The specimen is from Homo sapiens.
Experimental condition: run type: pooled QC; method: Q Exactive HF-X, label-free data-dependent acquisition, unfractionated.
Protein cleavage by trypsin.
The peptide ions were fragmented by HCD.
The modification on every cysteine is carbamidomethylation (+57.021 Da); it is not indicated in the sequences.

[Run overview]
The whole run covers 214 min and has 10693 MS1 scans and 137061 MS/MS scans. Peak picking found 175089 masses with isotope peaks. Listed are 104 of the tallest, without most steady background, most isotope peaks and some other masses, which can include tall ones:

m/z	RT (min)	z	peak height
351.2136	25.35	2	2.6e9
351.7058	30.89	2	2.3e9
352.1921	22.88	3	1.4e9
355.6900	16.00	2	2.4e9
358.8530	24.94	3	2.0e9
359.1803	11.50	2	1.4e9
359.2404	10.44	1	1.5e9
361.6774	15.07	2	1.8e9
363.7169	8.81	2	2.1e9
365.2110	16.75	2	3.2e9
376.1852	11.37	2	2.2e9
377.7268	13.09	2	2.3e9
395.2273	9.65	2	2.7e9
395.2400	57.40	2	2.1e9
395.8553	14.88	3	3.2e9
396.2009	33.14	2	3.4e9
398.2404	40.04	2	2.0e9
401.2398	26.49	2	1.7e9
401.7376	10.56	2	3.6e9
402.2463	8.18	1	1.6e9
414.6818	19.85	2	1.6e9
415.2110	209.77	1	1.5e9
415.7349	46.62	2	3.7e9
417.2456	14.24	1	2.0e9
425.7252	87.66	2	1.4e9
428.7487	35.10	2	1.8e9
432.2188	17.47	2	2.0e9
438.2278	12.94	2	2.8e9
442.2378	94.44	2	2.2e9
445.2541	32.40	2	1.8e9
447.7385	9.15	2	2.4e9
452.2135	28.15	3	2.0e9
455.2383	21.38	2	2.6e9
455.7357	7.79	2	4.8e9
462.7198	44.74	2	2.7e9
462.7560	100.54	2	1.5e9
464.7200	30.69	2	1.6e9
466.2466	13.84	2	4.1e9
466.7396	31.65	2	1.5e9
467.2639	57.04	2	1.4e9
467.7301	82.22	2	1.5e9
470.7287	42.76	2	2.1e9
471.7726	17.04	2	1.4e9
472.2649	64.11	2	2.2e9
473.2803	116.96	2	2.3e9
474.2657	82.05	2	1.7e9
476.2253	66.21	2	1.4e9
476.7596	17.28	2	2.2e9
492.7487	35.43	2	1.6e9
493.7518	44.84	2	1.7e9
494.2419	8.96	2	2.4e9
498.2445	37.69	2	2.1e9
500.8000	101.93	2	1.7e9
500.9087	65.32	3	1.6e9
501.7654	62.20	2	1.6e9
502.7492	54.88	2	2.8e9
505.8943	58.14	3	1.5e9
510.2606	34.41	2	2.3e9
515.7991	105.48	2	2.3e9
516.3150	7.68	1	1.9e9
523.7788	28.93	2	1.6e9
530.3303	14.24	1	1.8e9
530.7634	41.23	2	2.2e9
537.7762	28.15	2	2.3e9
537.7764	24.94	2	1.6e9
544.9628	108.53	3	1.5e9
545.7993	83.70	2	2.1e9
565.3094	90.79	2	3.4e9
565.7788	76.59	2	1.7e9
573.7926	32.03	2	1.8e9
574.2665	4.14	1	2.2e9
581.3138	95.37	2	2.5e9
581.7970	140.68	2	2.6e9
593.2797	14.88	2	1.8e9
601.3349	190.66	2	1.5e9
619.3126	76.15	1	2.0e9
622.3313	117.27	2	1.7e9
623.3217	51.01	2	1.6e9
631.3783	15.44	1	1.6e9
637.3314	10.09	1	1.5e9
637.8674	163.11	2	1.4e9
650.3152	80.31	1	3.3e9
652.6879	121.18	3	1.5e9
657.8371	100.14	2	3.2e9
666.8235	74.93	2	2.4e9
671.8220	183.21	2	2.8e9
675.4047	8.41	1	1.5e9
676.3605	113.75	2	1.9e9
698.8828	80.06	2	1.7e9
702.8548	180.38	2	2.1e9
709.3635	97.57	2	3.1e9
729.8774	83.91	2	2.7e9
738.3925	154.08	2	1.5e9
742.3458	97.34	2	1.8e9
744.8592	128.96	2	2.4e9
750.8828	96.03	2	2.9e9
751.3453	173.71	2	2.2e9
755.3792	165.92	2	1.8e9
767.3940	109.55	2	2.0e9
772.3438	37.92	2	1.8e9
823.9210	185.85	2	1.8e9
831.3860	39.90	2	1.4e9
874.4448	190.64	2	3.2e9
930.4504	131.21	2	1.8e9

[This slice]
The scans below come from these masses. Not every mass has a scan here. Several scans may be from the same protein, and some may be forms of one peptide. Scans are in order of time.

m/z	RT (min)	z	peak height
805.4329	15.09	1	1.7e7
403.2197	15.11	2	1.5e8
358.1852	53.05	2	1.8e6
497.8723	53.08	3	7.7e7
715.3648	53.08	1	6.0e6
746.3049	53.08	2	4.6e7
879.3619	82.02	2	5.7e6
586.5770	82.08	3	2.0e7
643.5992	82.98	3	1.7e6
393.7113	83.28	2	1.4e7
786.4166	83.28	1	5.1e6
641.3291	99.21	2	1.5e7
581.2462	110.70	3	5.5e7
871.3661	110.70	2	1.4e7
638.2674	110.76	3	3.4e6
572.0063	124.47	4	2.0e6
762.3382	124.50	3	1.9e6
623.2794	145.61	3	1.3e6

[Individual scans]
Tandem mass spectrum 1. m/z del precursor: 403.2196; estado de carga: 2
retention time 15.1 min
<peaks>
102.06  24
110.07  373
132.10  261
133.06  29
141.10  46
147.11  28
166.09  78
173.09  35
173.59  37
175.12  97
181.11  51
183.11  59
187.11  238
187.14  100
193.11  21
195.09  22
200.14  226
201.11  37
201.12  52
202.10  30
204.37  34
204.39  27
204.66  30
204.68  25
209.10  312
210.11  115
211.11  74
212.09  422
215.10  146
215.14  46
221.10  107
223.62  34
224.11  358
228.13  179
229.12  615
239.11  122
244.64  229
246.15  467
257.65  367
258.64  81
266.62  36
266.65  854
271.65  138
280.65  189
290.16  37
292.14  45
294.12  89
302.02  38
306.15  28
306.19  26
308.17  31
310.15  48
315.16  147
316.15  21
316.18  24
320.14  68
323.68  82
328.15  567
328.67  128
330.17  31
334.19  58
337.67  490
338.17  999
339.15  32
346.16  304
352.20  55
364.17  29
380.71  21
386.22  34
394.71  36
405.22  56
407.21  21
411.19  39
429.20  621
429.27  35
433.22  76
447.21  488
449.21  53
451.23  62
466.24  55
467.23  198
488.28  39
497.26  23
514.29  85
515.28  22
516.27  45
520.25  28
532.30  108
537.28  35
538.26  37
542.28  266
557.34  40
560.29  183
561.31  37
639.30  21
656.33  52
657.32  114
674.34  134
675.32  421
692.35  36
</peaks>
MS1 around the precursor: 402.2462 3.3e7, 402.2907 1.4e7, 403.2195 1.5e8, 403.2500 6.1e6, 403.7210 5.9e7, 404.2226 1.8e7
Sequences that fit:
* HAHTINL - 90%
Fragment annotation: immonium H 110.07, y1 132.10, a2 181.11, int(TI-CO) 187.14, b2 209.10, b4-H2O++ 215.10, int(TI) 215.14, int(HT-H2O) 221.10, b4++ 224.11, y2-H2O 228.13, y2-NH3 229.12, int(HT) 239.11, y2 246.15, b5-H2O++ 271.65, b5++ 280.65, int(AHT-H2O) 292.14, int(AHT) 310.15, b3-H2O 328.15, b6-H2O++ 328.67, int(HTI-H2O) 334.19, b6++ 337.67, b3 346.16, int(HTI) 352.20, prec-NH3++ 394.71, b4-H2O 429.20, b4 447.21, int(HTIN) 466.24, a5 532.30, b5-H2O 542.28, b5 560.29, b6-H2O 656.33, b6-NH3 657.32, b6 674.34

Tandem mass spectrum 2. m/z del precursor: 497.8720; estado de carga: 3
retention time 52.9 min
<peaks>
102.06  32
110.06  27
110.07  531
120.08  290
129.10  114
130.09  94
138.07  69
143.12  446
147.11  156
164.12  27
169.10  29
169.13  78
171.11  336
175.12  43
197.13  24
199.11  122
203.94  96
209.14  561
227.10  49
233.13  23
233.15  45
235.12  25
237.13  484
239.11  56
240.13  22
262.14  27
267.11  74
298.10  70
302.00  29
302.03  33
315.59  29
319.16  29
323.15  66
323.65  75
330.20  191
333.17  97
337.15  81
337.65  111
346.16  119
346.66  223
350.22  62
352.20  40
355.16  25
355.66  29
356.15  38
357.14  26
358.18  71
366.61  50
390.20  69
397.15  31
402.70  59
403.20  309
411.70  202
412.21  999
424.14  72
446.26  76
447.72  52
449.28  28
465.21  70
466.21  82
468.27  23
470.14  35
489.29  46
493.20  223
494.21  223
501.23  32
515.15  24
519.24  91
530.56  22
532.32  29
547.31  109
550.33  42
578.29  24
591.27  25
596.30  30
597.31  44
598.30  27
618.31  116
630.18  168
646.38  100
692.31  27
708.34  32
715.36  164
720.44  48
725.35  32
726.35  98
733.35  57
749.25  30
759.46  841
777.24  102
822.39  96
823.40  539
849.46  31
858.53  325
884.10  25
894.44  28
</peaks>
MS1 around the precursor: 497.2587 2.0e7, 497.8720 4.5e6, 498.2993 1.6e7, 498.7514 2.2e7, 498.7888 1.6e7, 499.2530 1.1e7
Sequences that fit:
* CHGCDFPVEAGDK - 99%
Fragment annotation: immonium E 102.06, immonium H 110.07, immonium F 120.08, y1-H2O 129.10, y1-NH3 130.09, y1 147.11, y2 262.14, b2 298.10, b5++ 315.59, y3 319.16, y7++ 358.18, y4 390.20, y5-H2O 501.23, b4 515.15, y5 519.24, y6 618.31, b5 630.18, y7 715.36, a6 749.25, b6 777.24
Likely co-fragmented peptide: HVLVTLGEK/2 at m/z 498.30, with b2 237.13, y3 333.17, b3 350.22, y4 446.26, b4 449.28, y5 547.31, b5 550.33, y6 646.38, b7 720.44, y7 759.46, y8 858.53

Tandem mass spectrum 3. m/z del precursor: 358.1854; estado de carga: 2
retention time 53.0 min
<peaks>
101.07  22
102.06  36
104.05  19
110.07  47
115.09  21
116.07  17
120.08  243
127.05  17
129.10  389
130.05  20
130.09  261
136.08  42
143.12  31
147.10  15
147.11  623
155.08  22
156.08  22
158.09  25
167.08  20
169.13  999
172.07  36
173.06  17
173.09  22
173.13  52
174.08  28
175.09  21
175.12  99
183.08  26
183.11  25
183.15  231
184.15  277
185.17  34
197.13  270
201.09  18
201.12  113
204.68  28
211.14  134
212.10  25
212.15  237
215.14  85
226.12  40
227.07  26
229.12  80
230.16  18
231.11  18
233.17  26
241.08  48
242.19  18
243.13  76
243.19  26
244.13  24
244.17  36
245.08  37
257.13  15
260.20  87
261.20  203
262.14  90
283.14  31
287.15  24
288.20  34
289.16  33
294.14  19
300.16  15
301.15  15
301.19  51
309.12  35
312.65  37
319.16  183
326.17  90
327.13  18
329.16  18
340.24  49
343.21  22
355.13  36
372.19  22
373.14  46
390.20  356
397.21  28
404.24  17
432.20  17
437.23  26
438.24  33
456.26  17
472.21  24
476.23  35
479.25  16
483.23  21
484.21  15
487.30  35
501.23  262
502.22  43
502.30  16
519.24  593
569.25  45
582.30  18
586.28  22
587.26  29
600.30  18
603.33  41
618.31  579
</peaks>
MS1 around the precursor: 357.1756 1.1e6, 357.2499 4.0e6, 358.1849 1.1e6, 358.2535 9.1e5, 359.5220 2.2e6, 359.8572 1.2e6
Compared with scan 2, the neutral mass is about 776.24 Da lighter. The two peak together, so the shorter may have broken off the longer in the ion source. Recurring here: scan 2's y1, y2, y3, y4, y5 and y6.
Sequences that fit:
* PVEAGDK - 99%
Fragment annotation: immonium E 102.06, y1-H2O 129.10, y1-NH3 130.09, y1 147.11, a2 169.13, int(GD) 173.06, int(EA-CO) 173.09, int(EA-H2O) 183.08, b2 197.13, int(EA) 201.09, int(VE-CO) 201.12, int(VE) 229.12, y2-H2O 244.13, y2 262.14, int(VEA) 300.16, y3-H2O 301.15, y3 319.16, b3 326.17, y4-H2O 372.19, int(EAGD) 373.14, y4 390.20, b4 397.21, y5-H2O 501.23, y5 519.24, y6-H2O 600.30, y6 618.31

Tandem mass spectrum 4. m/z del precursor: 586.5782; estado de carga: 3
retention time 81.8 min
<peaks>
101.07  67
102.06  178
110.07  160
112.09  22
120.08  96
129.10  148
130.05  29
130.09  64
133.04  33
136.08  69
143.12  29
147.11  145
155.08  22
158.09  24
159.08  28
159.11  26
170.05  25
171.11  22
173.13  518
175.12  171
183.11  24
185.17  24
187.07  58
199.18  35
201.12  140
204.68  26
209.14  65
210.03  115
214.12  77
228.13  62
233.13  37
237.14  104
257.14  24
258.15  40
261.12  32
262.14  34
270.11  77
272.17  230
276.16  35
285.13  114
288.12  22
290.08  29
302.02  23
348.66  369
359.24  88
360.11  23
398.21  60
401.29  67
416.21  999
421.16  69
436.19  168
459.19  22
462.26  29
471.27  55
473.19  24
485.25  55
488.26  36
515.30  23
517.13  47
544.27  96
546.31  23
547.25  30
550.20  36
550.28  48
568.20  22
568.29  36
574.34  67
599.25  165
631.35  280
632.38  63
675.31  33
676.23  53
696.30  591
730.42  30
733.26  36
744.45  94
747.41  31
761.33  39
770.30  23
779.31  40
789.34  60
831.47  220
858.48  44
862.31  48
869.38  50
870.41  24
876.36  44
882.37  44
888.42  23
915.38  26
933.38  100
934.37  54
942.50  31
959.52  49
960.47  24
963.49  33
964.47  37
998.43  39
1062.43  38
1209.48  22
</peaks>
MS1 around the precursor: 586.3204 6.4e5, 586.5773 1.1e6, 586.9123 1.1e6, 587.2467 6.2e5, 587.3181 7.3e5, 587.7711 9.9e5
Sequences that fit:
* SLFHM[+15.9949]EDGEPYCEK - 99%
Fragment annotation: immonium E 102.06, immonium H 110.07, immonium F 120.08, y1-H2O 129.10, y1-NH3 130.09, immonium C(cam) 133.04, immonium Y 136.08, y1 147.11, a2 173.13, b2-H2O 183.11, b2 201.12, y2-H2O 258.15, y2 276.16, y5++ 348.66, int(PYC) 421.16, y3 436.19, b4 485.25, int(EPYC) 550.20, b5-CH4SO 568.29, y4 599.25, y5 696.30, b6 761.33, y12-H2O++ 770.30, y12++ 779.31, b8-CH4SO 869.38, b7 876.36, y7 882.37, b8 933.38, b9-CH4SO 998.43, b9 1062.43, y10-CH4SO 1209.48

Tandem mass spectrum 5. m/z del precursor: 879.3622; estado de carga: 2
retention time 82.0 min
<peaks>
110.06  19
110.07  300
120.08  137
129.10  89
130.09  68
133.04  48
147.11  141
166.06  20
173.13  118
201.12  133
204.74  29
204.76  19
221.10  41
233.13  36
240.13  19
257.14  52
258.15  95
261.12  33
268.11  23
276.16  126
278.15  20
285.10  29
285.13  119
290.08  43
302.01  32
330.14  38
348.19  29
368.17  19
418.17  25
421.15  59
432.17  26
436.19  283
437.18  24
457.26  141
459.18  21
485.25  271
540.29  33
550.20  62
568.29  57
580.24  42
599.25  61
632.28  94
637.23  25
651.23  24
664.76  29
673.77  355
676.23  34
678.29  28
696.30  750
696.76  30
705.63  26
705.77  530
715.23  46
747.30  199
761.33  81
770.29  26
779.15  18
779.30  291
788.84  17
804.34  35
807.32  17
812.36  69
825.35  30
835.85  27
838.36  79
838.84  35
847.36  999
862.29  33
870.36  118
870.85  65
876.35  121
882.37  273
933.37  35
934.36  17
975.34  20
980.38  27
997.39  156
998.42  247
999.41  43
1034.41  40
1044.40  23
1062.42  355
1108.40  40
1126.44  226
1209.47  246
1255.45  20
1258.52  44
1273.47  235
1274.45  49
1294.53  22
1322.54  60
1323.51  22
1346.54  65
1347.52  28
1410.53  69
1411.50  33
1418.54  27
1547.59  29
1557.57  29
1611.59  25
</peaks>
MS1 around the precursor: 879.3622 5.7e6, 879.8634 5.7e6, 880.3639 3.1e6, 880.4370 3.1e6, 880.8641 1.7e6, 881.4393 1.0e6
Same neutral mass as scan 4, at another charge and at about the same time. Shared peaks include scan 4's b9, y1, y2, y3, y4, y5, y7 and y12++.
Sequences that fit:
* SLFHM[+15.9949]EDGEPYCEK - 99%
Fragment annotation: immonium H 110.07, immonium F 120.08, y1-H2O 129.10, y1-NH3 130.09, immonium C(cam) 133.04, y1 147.11, a2 173.13, b2 201.12, int(PY-CO) 233.13, int(FH-CO) 257.14, y2-H2O 258.15, int(PY) 261.12, y2 276.16, int(HM[+15.9949]) 285.10, int(FH) 285.13, int(CE) 290.08, b3 348.19, y3-H2O 418.17, y3 436.19, a4 457.26, b4 485.25, int(EPYC) 550.20, b5-CH4SO 568.29, b10++ 580.24, y4 599.25, b5 632.28, y10++ 637.23, y11-CH4SO++ 673.77, y5-H2O 678.29, y5 696.30, y11-H2O++ 696.76, y11++ 705.77, y12-CH4SO++ 747.30, b6 761.33, y12++ 779.30, b7-CH4SO 812.36, y6 825.35, y13++ 835.85, prec-CH4SO++ 847.36, prec-H2O++ 870.36, prec-NH3++ 870.85, b7 876.35, y7 882.37, b8 933.37, y8 997.39, b9-CH4SO 998.42, b9-H2O 1044.40, b9 1062.42, y9 1126.44, y10-CH4SO 1209.47, y10-H2O 1255.45, y10 1273.47, b11 1322.54, y11-CH4SO 1346.54, y11 1410.53

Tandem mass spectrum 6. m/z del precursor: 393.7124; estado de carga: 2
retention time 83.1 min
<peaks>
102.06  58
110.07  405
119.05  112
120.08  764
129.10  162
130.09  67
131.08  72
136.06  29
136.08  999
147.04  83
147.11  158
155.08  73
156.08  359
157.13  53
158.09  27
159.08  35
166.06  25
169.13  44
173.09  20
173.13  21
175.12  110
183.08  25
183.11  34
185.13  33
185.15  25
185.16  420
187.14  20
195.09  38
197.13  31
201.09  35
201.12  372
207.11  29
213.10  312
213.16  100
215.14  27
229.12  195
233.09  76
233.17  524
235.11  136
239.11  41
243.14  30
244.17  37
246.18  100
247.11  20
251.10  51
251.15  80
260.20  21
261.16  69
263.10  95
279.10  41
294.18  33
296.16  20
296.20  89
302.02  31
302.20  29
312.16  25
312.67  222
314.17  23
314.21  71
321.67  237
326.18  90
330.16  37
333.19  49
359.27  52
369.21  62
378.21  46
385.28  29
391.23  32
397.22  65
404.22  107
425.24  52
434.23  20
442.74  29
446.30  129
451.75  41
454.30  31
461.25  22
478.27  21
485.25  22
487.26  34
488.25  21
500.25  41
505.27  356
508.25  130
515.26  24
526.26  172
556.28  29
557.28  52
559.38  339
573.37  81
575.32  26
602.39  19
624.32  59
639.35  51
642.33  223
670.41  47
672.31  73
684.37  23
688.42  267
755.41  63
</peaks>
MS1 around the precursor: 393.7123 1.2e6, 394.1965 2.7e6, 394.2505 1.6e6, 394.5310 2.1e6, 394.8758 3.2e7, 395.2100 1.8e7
Sequences that fit:
* FIEALGH - 95%
Fragment annotation: immonium E 102.06, immonium H 110.07, immonium F 120.08, y1 156.08, y2-H2O 195.09, y2 213.10, a2 233.17, b2 261.16, int(IEA-H2O) 296.16, int(IEA) 314.17, y3 326.18, y4 397.22, y5-H2O 508.25, y5 526.26, y6 639.35

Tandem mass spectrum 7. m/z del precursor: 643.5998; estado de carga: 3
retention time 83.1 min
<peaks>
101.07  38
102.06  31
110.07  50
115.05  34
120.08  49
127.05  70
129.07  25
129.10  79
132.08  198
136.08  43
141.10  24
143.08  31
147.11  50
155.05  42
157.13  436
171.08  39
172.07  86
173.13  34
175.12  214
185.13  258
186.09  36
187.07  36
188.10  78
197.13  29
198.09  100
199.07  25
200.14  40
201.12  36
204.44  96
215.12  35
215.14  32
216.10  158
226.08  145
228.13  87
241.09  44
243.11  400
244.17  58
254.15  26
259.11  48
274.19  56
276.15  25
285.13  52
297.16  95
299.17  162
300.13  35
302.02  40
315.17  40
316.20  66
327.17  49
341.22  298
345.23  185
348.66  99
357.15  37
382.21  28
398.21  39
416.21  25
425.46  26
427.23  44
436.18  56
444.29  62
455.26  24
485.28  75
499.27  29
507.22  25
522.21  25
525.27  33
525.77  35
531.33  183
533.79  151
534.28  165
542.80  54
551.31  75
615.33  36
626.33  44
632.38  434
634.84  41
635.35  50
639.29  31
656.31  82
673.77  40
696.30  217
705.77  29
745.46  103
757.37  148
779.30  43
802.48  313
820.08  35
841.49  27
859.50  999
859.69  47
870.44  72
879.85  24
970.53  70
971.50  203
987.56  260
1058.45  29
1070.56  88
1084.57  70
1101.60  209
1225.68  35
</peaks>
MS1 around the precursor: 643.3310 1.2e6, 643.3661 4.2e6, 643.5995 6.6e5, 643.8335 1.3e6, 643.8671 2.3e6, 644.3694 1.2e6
Against scan 4, the neutral mass is about 171.06 Da heavier. Recurring here: that scan's y1, y2, y3, y5, y5++ and y12++. Moved by the same mass: that scan's b4 to 656.31 (b6 here).
Sequences that fit:
* GNSLFHM[+15.9949]EDGEPYCEK - 90%
Fragment annotation: immonium E 102.06, immonium H 110.07, immonium F 120.08, y1-H2O 129.10, immonium Y 136.08, y1 147.11, b2-NH3 155.05, b2 172.07, b3-H2O 241.09, b3 259.11, y2 276.15, y4++ 300.13, y5++ 348.66, y3 436.18, b6-NH3 639.29, b6 656.31, y11-CH4SO++ 673.77, y5 696.30, y11++ 705.77, y12++ 779.30

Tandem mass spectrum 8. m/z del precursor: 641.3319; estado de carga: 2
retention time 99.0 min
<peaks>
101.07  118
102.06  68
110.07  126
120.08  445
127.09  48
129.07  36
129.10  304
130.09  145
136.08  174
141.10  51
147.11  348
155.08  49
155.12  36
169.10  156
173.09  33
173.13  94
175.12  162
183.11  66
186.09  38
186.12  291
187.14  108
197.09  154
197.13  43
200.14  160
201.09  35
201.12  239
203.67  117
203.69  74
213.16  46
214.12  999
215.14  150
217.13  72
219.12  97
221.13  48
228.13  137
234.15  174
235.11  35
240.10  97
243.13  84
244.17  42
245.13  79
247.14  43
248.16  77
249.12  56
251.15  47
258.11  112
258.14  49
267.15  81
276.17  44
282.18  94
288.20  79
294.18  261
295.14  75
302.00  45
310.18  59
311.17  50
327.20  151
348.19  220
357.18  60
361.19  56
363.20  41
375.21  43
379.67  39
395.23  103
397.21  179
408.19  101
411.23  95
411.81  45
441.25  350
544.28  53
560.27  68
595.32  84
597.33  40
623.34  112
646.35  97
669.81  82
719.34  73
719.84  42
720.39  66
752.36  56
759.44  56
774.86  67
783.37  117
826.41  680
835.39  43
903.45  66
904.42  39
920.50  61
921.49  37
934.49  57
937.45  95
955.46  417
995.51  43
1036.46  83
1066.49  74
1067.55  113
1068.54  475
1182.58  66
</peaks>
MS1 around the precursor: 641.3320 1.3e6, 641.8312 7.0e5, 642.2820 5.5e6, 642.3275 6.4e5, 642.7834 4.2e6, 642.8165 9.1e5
Sequences that fit:
* VNLEGQPFYSK - 90%
Fragment annotation: immonium Q 101.07, immonium E 102.06, immonium F 120.08, y1-H2O 129.10, y1-NH3 130.09, immonium Y 136.08, y1 147.11, int(GQ) 186.09, a2 186.12, b2-NH3 197.09, int(NL-CO) 200.14, b2 214.12, int(LE-CO) 215.14, int(PF-CO) 217.13, int(NL) 228.13, y2 234.15, int(LE) 243.13, int(PF) 245.13, b3-NH3 310.18, b3 327.20, int(NLE) 357.18, y3 397.21, int(PFY) 408.19, y4 544.28, y6-NH3 752.36, y7 826.41, y8-H2O 937.45, y8 955.46, y9 1068.54, y10 1182.58

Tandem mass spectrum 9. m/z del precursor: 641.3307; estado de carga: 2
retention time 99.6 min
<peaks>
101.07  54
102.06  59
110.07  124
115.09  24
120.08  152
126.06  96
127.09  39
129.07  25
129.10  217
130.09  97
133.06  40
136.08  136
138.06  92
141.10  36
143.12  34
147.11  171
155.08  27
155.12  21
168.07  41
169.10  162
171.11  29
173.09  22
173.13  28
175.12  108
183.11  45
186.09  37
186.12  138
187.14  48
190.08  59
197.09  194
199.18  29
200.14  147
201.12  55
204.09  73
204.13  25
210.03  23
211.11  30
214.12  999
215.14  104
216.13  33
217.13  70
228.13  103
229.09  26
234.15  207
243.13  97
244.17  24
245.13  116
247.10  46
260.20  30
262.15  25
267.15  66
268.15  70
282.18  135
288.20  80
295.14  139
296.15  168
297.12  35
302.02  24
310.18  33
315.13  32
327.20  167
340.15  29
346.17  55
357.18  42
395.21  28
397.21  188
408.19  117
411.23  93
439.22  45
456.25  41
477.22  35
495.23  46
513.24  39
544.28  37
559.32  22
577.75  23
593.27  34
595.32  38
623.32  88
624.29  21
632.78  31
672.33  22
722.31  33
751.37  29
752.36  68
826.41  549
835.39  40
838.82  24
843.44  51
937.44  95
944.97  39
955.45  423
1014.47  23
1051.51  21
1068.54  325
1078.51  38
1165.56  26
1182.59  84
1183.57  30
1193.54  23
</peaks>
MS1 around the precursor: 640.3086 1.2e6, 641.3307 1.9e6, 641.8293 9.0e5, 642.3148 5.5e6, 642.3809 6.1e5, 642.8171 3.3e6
The same precursor as scan 8. Recurring here: that scan's y1, y2, y3, y4, y7, y8, y9 and y10.
Sequences that fit:
* VNLEGQPFYSK - 99%
Fragment annotation: immonium Q 101.07, immonium E 102.06, immonium F 120.08, y1-H2O 129.10, y1-NH3 130.09, immonium Y 136.08, y1 147.11, int(GQ) 186.09, a2 186.12, b2-NH3 197.09, int(NL-CO) 200.14, b2 214.12, int(LE-CO) 215.14, y2-H2O 216.13, int(PF-CO) 217.13, int(NL) 228.13, y2 234.15, int(LE) 243.13, int(PF) 245.13, int(EGQ-H2O) 297.12, b3-NH3 310.18, int(EGQ) 315.13, b3 327.20, int(NLE) 357.18, y3 397.21, int(PFY) 408.19, b4-NH3 439.22, b4 456.25, int(PFYS) 495.23, y4 544.28, b6-H2O 623.32, b6-NH3 624.29, y6-H2O 751.37, y6-NH3 752.36, y7 826.41, y8-H2O 937.44, y8 955.45, y9-NH3 1051.51, y9 1068.54, y10-NH3 1165.56, y10 1182.59

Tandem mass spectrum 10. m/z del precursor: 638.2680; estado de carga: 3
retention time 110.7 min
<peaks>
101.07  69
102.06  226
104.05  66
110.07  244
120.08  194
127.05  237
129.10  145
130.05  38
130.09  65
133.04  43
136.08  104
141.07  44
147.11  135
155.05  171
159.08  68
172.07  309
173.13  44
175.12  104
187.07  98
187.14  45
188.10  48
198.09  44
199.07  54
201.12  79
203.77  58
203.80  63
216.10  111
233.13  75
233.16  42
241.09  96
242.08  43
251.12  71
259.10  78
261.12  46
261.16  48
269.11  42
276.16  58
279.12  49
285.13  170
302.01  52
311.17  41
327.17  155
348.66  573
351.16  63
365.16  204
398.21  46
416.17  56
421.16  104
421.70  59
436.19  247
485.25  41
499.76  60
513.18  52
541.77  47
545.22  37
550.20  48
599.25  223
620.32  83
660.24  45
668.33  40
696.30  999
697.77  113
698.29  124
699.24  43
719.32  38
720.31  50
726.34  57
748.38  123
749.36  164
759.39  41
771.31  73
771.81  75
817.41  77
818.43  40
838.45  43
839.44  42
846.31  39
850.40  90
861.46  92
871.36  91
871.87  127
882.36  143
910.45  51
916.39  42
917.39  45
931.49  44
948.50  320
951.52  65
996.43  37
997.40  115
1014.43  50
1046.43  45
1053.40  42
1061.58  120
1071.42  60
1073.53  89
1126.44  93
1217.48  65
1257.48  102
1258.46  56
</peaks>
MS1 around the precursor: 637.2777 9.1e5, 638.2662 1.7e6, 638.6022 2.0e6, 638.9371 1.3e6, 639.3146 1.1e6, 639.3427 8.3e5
Against scan 7, this peptide measures about 16.00 Da lighter. Recurring here: scan 7's b2, b3, y1, y2, y3, y5 and y5++. Shifted by that mass, divided by the ion's charge: that scan's y11++ to 697.77, y12++ to 771.31.
Sequences that fit:
* GNSLFHMEDGEPYCEK - 99%
Fragment annotation: immonium E 102.06, immonium M 104.05, immonium H 110.07, immonium F 120.08, y1-H2O 129.10, y1-NH3 130.09, immonium C(cam) 133.04, immonium Y 136.08, y1 147.11, b2-NH3 155.05, int(GE-CO) 159.08, b2 172.07, int(SL-CO) 173.13, int(GE) 187.07, int(SL) 201.12, int(PY-CO) 233.13, int(LF-CO) 233.16, b3-H2O 241.09, b3-NH3 242.08, b3 259.10, int(PY) 261.12, int(LF) 261.16, int(HM) 269.11, y2 276.16, int(FH) 285.13, y5++ 348.66, int(FHM) 416.17, int(PYC) 421.16, y3 436.19, int(SLFH) 485.25, int(HMED) 513.18, int(FHME) 545.22, int(EPYC) 550.20, y4 599.25, y5 696.30, y11++ 697.77, y12++ 771.31, y12++ 13C 771.81, y14++ 871.36, y14++ 13C 871.87, y7 882.36, b8 916.39, b8 13C 917.39, y8 997.40, b10-NH3 1071.42, y9 1126.44, b11 1217.48, y10 1257.48

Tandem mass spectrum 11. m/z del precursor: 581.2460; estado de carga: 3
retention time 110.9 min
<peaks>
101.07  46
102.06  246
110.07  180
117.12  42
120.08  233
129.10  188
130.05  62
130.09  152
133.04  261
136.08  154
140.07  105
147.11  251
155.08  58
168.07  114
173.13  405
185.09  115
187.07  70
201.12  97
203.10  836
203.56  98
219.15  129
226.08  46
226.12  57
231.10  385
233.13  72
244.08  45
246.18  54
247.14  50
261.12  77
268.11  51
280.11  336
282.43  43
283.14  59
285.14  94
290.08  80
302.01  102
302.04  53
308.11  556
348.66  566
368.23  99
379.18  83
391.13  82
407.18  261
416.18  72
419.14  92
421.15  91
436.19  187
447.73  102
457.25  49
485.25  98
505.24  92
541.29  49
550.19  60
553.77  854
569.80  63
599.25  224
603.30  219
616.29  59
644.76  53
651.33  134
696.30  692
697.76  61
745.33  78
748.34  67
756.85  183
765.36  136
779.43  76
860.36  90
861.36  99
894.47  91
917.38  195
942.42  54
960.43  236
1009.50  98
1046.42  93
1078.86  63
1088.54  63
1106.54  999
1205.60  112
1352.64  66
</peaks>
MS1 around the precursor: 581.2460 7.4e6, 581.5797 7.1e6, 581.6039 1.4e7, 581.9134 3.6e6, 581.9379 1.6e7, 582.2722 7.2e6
Against scan 5, this peptide measures about 15.99 Da lighter. Recurring here: that scan's b2, b4, y1, y3, y4 and y5. Moved by the same mass: that scan's b5 to 616.29, b6 to 745.33, b7 to 860.36, b8 to 917.38, b9 to 1046.42.
Sequences that fit:
* SLFHMEDGEPYCEK - 99%
Fragment annotation: immonium E 102.06, immonium H 110.07, immonium F 120.08, y1-H2O 129.10, y1-NH3 130.09, immonium C(cam) 133.04, immonium Y 136.08, y1 147.11, a2 173.13, b2 201.12, y5++ 348.66, int(FHM) 416.18, int(PYC) 421.15, y3 436.19, b4 485.25, int(EPYC) 550.19, y4 599.25, b5 616.29, b11-H2O++ 644.76, y5 696.30, y11++ 697.76, b6 745.33, b7 860.36, b7 13C 861.36, b8 917.38, b9 1046.42

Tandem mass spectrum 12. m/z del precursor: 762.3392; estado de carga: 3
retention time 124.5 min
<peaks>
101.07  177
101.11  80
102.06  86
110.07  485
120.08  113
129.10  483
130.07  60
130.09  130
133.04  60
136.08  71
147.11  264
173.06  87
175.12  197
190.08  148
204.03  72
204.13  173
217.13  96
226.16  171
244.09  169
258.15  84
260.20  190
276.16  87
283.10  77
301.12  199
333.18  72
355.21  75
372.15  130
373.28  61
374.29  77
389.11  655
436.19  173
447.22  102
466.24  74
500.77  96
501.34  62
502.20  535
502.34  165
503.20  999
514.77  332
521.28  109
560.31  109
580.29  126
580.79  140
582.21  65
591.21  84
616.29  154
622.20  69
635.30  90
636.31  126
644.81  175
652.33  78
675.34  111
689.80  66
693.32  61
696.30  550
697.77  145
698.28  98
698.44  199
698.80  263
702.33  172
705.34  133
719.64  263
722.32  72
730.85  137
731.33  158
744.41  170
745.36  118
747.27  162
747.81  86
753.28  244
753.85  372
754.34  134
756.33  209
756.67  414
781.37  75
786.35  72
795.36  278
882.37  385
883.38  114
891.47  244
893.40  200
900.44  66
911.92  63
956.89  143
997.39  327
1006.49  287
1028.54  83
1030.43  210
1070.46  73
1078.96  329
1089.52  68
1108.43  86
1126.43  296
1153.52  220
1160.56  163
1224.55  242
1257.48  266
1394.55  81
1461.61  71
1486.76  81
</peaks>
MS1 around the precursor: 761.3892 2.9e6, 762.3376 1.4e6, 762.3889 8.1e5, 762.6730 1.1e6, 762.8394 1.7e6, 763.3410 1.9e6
Against scan 10, this peptide measures about 372.21 Da heavier. The peaks in common include that scan's y2, y3, y5, y7, y8, y9, y10 and y11++.
Sequences that fit:
* KPFGNSLFHMEDGEPYCEK - 99%
Fragment annotation: a1 101.11, immonium E 102.06, immonium H 110.07, immonium F 120.08, y1-H2O 129.10, y2-NH3++ 130.07, y1-NH3 130.09, immonium C(cam) 133.04, immonium Y 136.08, y1 147.11, int(DG) 173.06, b2 226.16, y2-H2O 258.15, y2 276.16, b3-H2O 355.21, y3 436.19, b9++ 514.77, b10++ 580.29, b11-NH3++ 636.31, b11++ 644.81, b12-H2O++ 693.32, y5 696.30, y11++ 697.77, b12++ 702.33, y18+++ 719.64, b13-NH3++ 722.32, b7 744.41, prec-H2O+++ 756.33, prec-NH3+++ 756.67, b14-H2O++ 786.35, b14++ 795.36, y7 882.37, b8 891.47, y16++ 956.89, y8 997.39, b9 1028.54, y17++ 1030.43, y18++ 1078.96, y9-H2O 1108.43, y9 1126.43, y10 1257.48, y11 1394.55

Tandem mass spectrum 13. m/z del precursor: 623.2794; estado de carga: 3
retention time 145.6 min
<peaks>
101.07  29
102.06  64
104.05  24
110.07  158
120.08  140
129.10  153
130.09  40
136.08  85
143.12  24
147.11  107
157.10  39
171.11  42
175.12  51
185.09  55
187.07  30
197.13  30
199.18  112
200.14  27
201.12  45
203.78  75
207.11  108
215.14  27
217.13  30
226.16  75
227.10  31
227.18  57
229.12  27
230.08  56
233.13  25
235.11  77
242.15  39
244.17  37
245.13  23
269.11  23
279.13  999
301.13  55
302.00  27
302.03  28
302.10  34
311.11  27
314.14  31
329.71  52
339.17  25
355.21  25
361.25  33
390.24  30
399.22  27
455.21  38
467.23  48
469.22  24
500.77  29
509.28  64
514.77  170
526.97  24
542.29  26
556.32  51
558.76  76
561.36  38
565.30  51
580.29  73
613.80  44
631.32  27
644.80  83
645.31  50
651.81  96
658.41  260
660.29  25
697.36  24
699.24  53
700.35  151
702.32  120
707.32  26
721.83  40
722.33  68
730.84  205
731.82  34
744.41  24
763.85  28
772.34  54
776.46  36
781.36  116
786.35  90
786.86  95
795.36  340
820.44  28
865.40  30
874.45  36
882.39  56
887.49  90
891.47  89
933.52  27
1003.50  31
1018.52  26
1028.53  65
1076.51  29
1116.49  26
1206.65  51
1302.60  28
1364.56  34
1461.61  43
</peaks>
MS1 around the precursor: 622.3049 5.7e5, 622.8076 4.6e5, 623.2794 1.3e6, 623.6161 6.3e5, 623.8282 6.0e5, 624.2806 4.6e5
Compared with scan 12, the neutral mass is about 417.18 Da lighter. The peaks in common include scan 12's b2, b7, b8, b9, b9++, b10++, b12++ and b14++.
Sequences that fit:
* KPFGNSLFHMEDGEPY - 90%
Fragment annotation: immonium E 102.06, immonium M 104.05, immonium H 110.07, immonium F 120.08, immonium Y 136.08, int(GE) 187.07, int(SL) 201.12, b4-NH3++ 207.11, int(PF-CO) 217.13, b2 226.16, int(EP) 227.10, int(PF) 245.13, int(HM) 269.11, y2 279.13, int(EDG) 302.10, b3-H2O 355.21, b9++ 514.77, b10++ 580.29, b6 631.32, b12++ 702.32, b13-H2O++ 721.83, b13-NH3++ 722.33, b13++ 730.84, b7 744.41, b14-H2O++ 786.35, b14-H2O++ 13C 786.86, b14++ 795.36, b8-NH3 874.45, b8 891.47, b9 1028.53

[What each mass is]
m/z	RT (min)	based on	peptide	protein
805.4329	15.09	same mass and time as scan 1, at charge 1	HAHTINL	LDB3
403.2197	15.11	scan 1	HAHTINL	LDB3
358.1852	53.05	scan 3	PVEAGDK	LDB3
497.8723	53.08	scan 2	CHGCDFPVEAGDK	LDB3
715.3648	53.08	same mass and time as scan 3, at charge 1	PVEAGDK	LDB3
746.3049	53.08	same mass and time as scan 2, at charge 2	CHGCDFPVEAGDK	LDB3
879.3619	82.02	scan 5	SLFHM[+15.9949]EDGEPYCEK	LDB3
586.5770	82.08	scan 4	SLFHM[+15.9949]EDGEPYCEK	LDB3
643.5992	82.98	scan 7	GNSLFHM[+15.9949]EDGEPYCEK	LDB3
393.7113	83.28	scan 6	FIEALGH	LDB3
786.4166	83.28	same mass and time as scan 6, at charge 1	FIEALGH	LDB3
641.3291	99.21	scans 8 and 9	VNLEGQPFYSK	LDB3
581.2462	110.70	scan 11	SLFHMEDGEPYCEK	LDB3
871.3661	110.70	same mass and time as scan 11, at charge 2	SLFHMEDGEPYCEK	LDB3
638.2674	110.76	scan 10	GNSLFHMEDGEPYCEK	LDB3
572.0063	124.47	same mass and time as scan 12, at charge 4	KPFGNSLFHMEDGEPYCEK	LDB3
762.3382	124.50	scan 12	KPFGNSLFHMEDGEPYCEK	LDB3
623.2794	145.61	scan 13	KPFGNSLFHMEDGEPY	LDB3

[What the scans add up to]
- Scans 1, 2, 3, 4, 5, 6, 7, 8, 9, 10, 11, 12 and 13: 9 peptides of LIM domain-binding protein 3 (LDB3, O75112). These scans cover residues 641-659, 669-688, 702-712 and 721-727 of its 727 residues.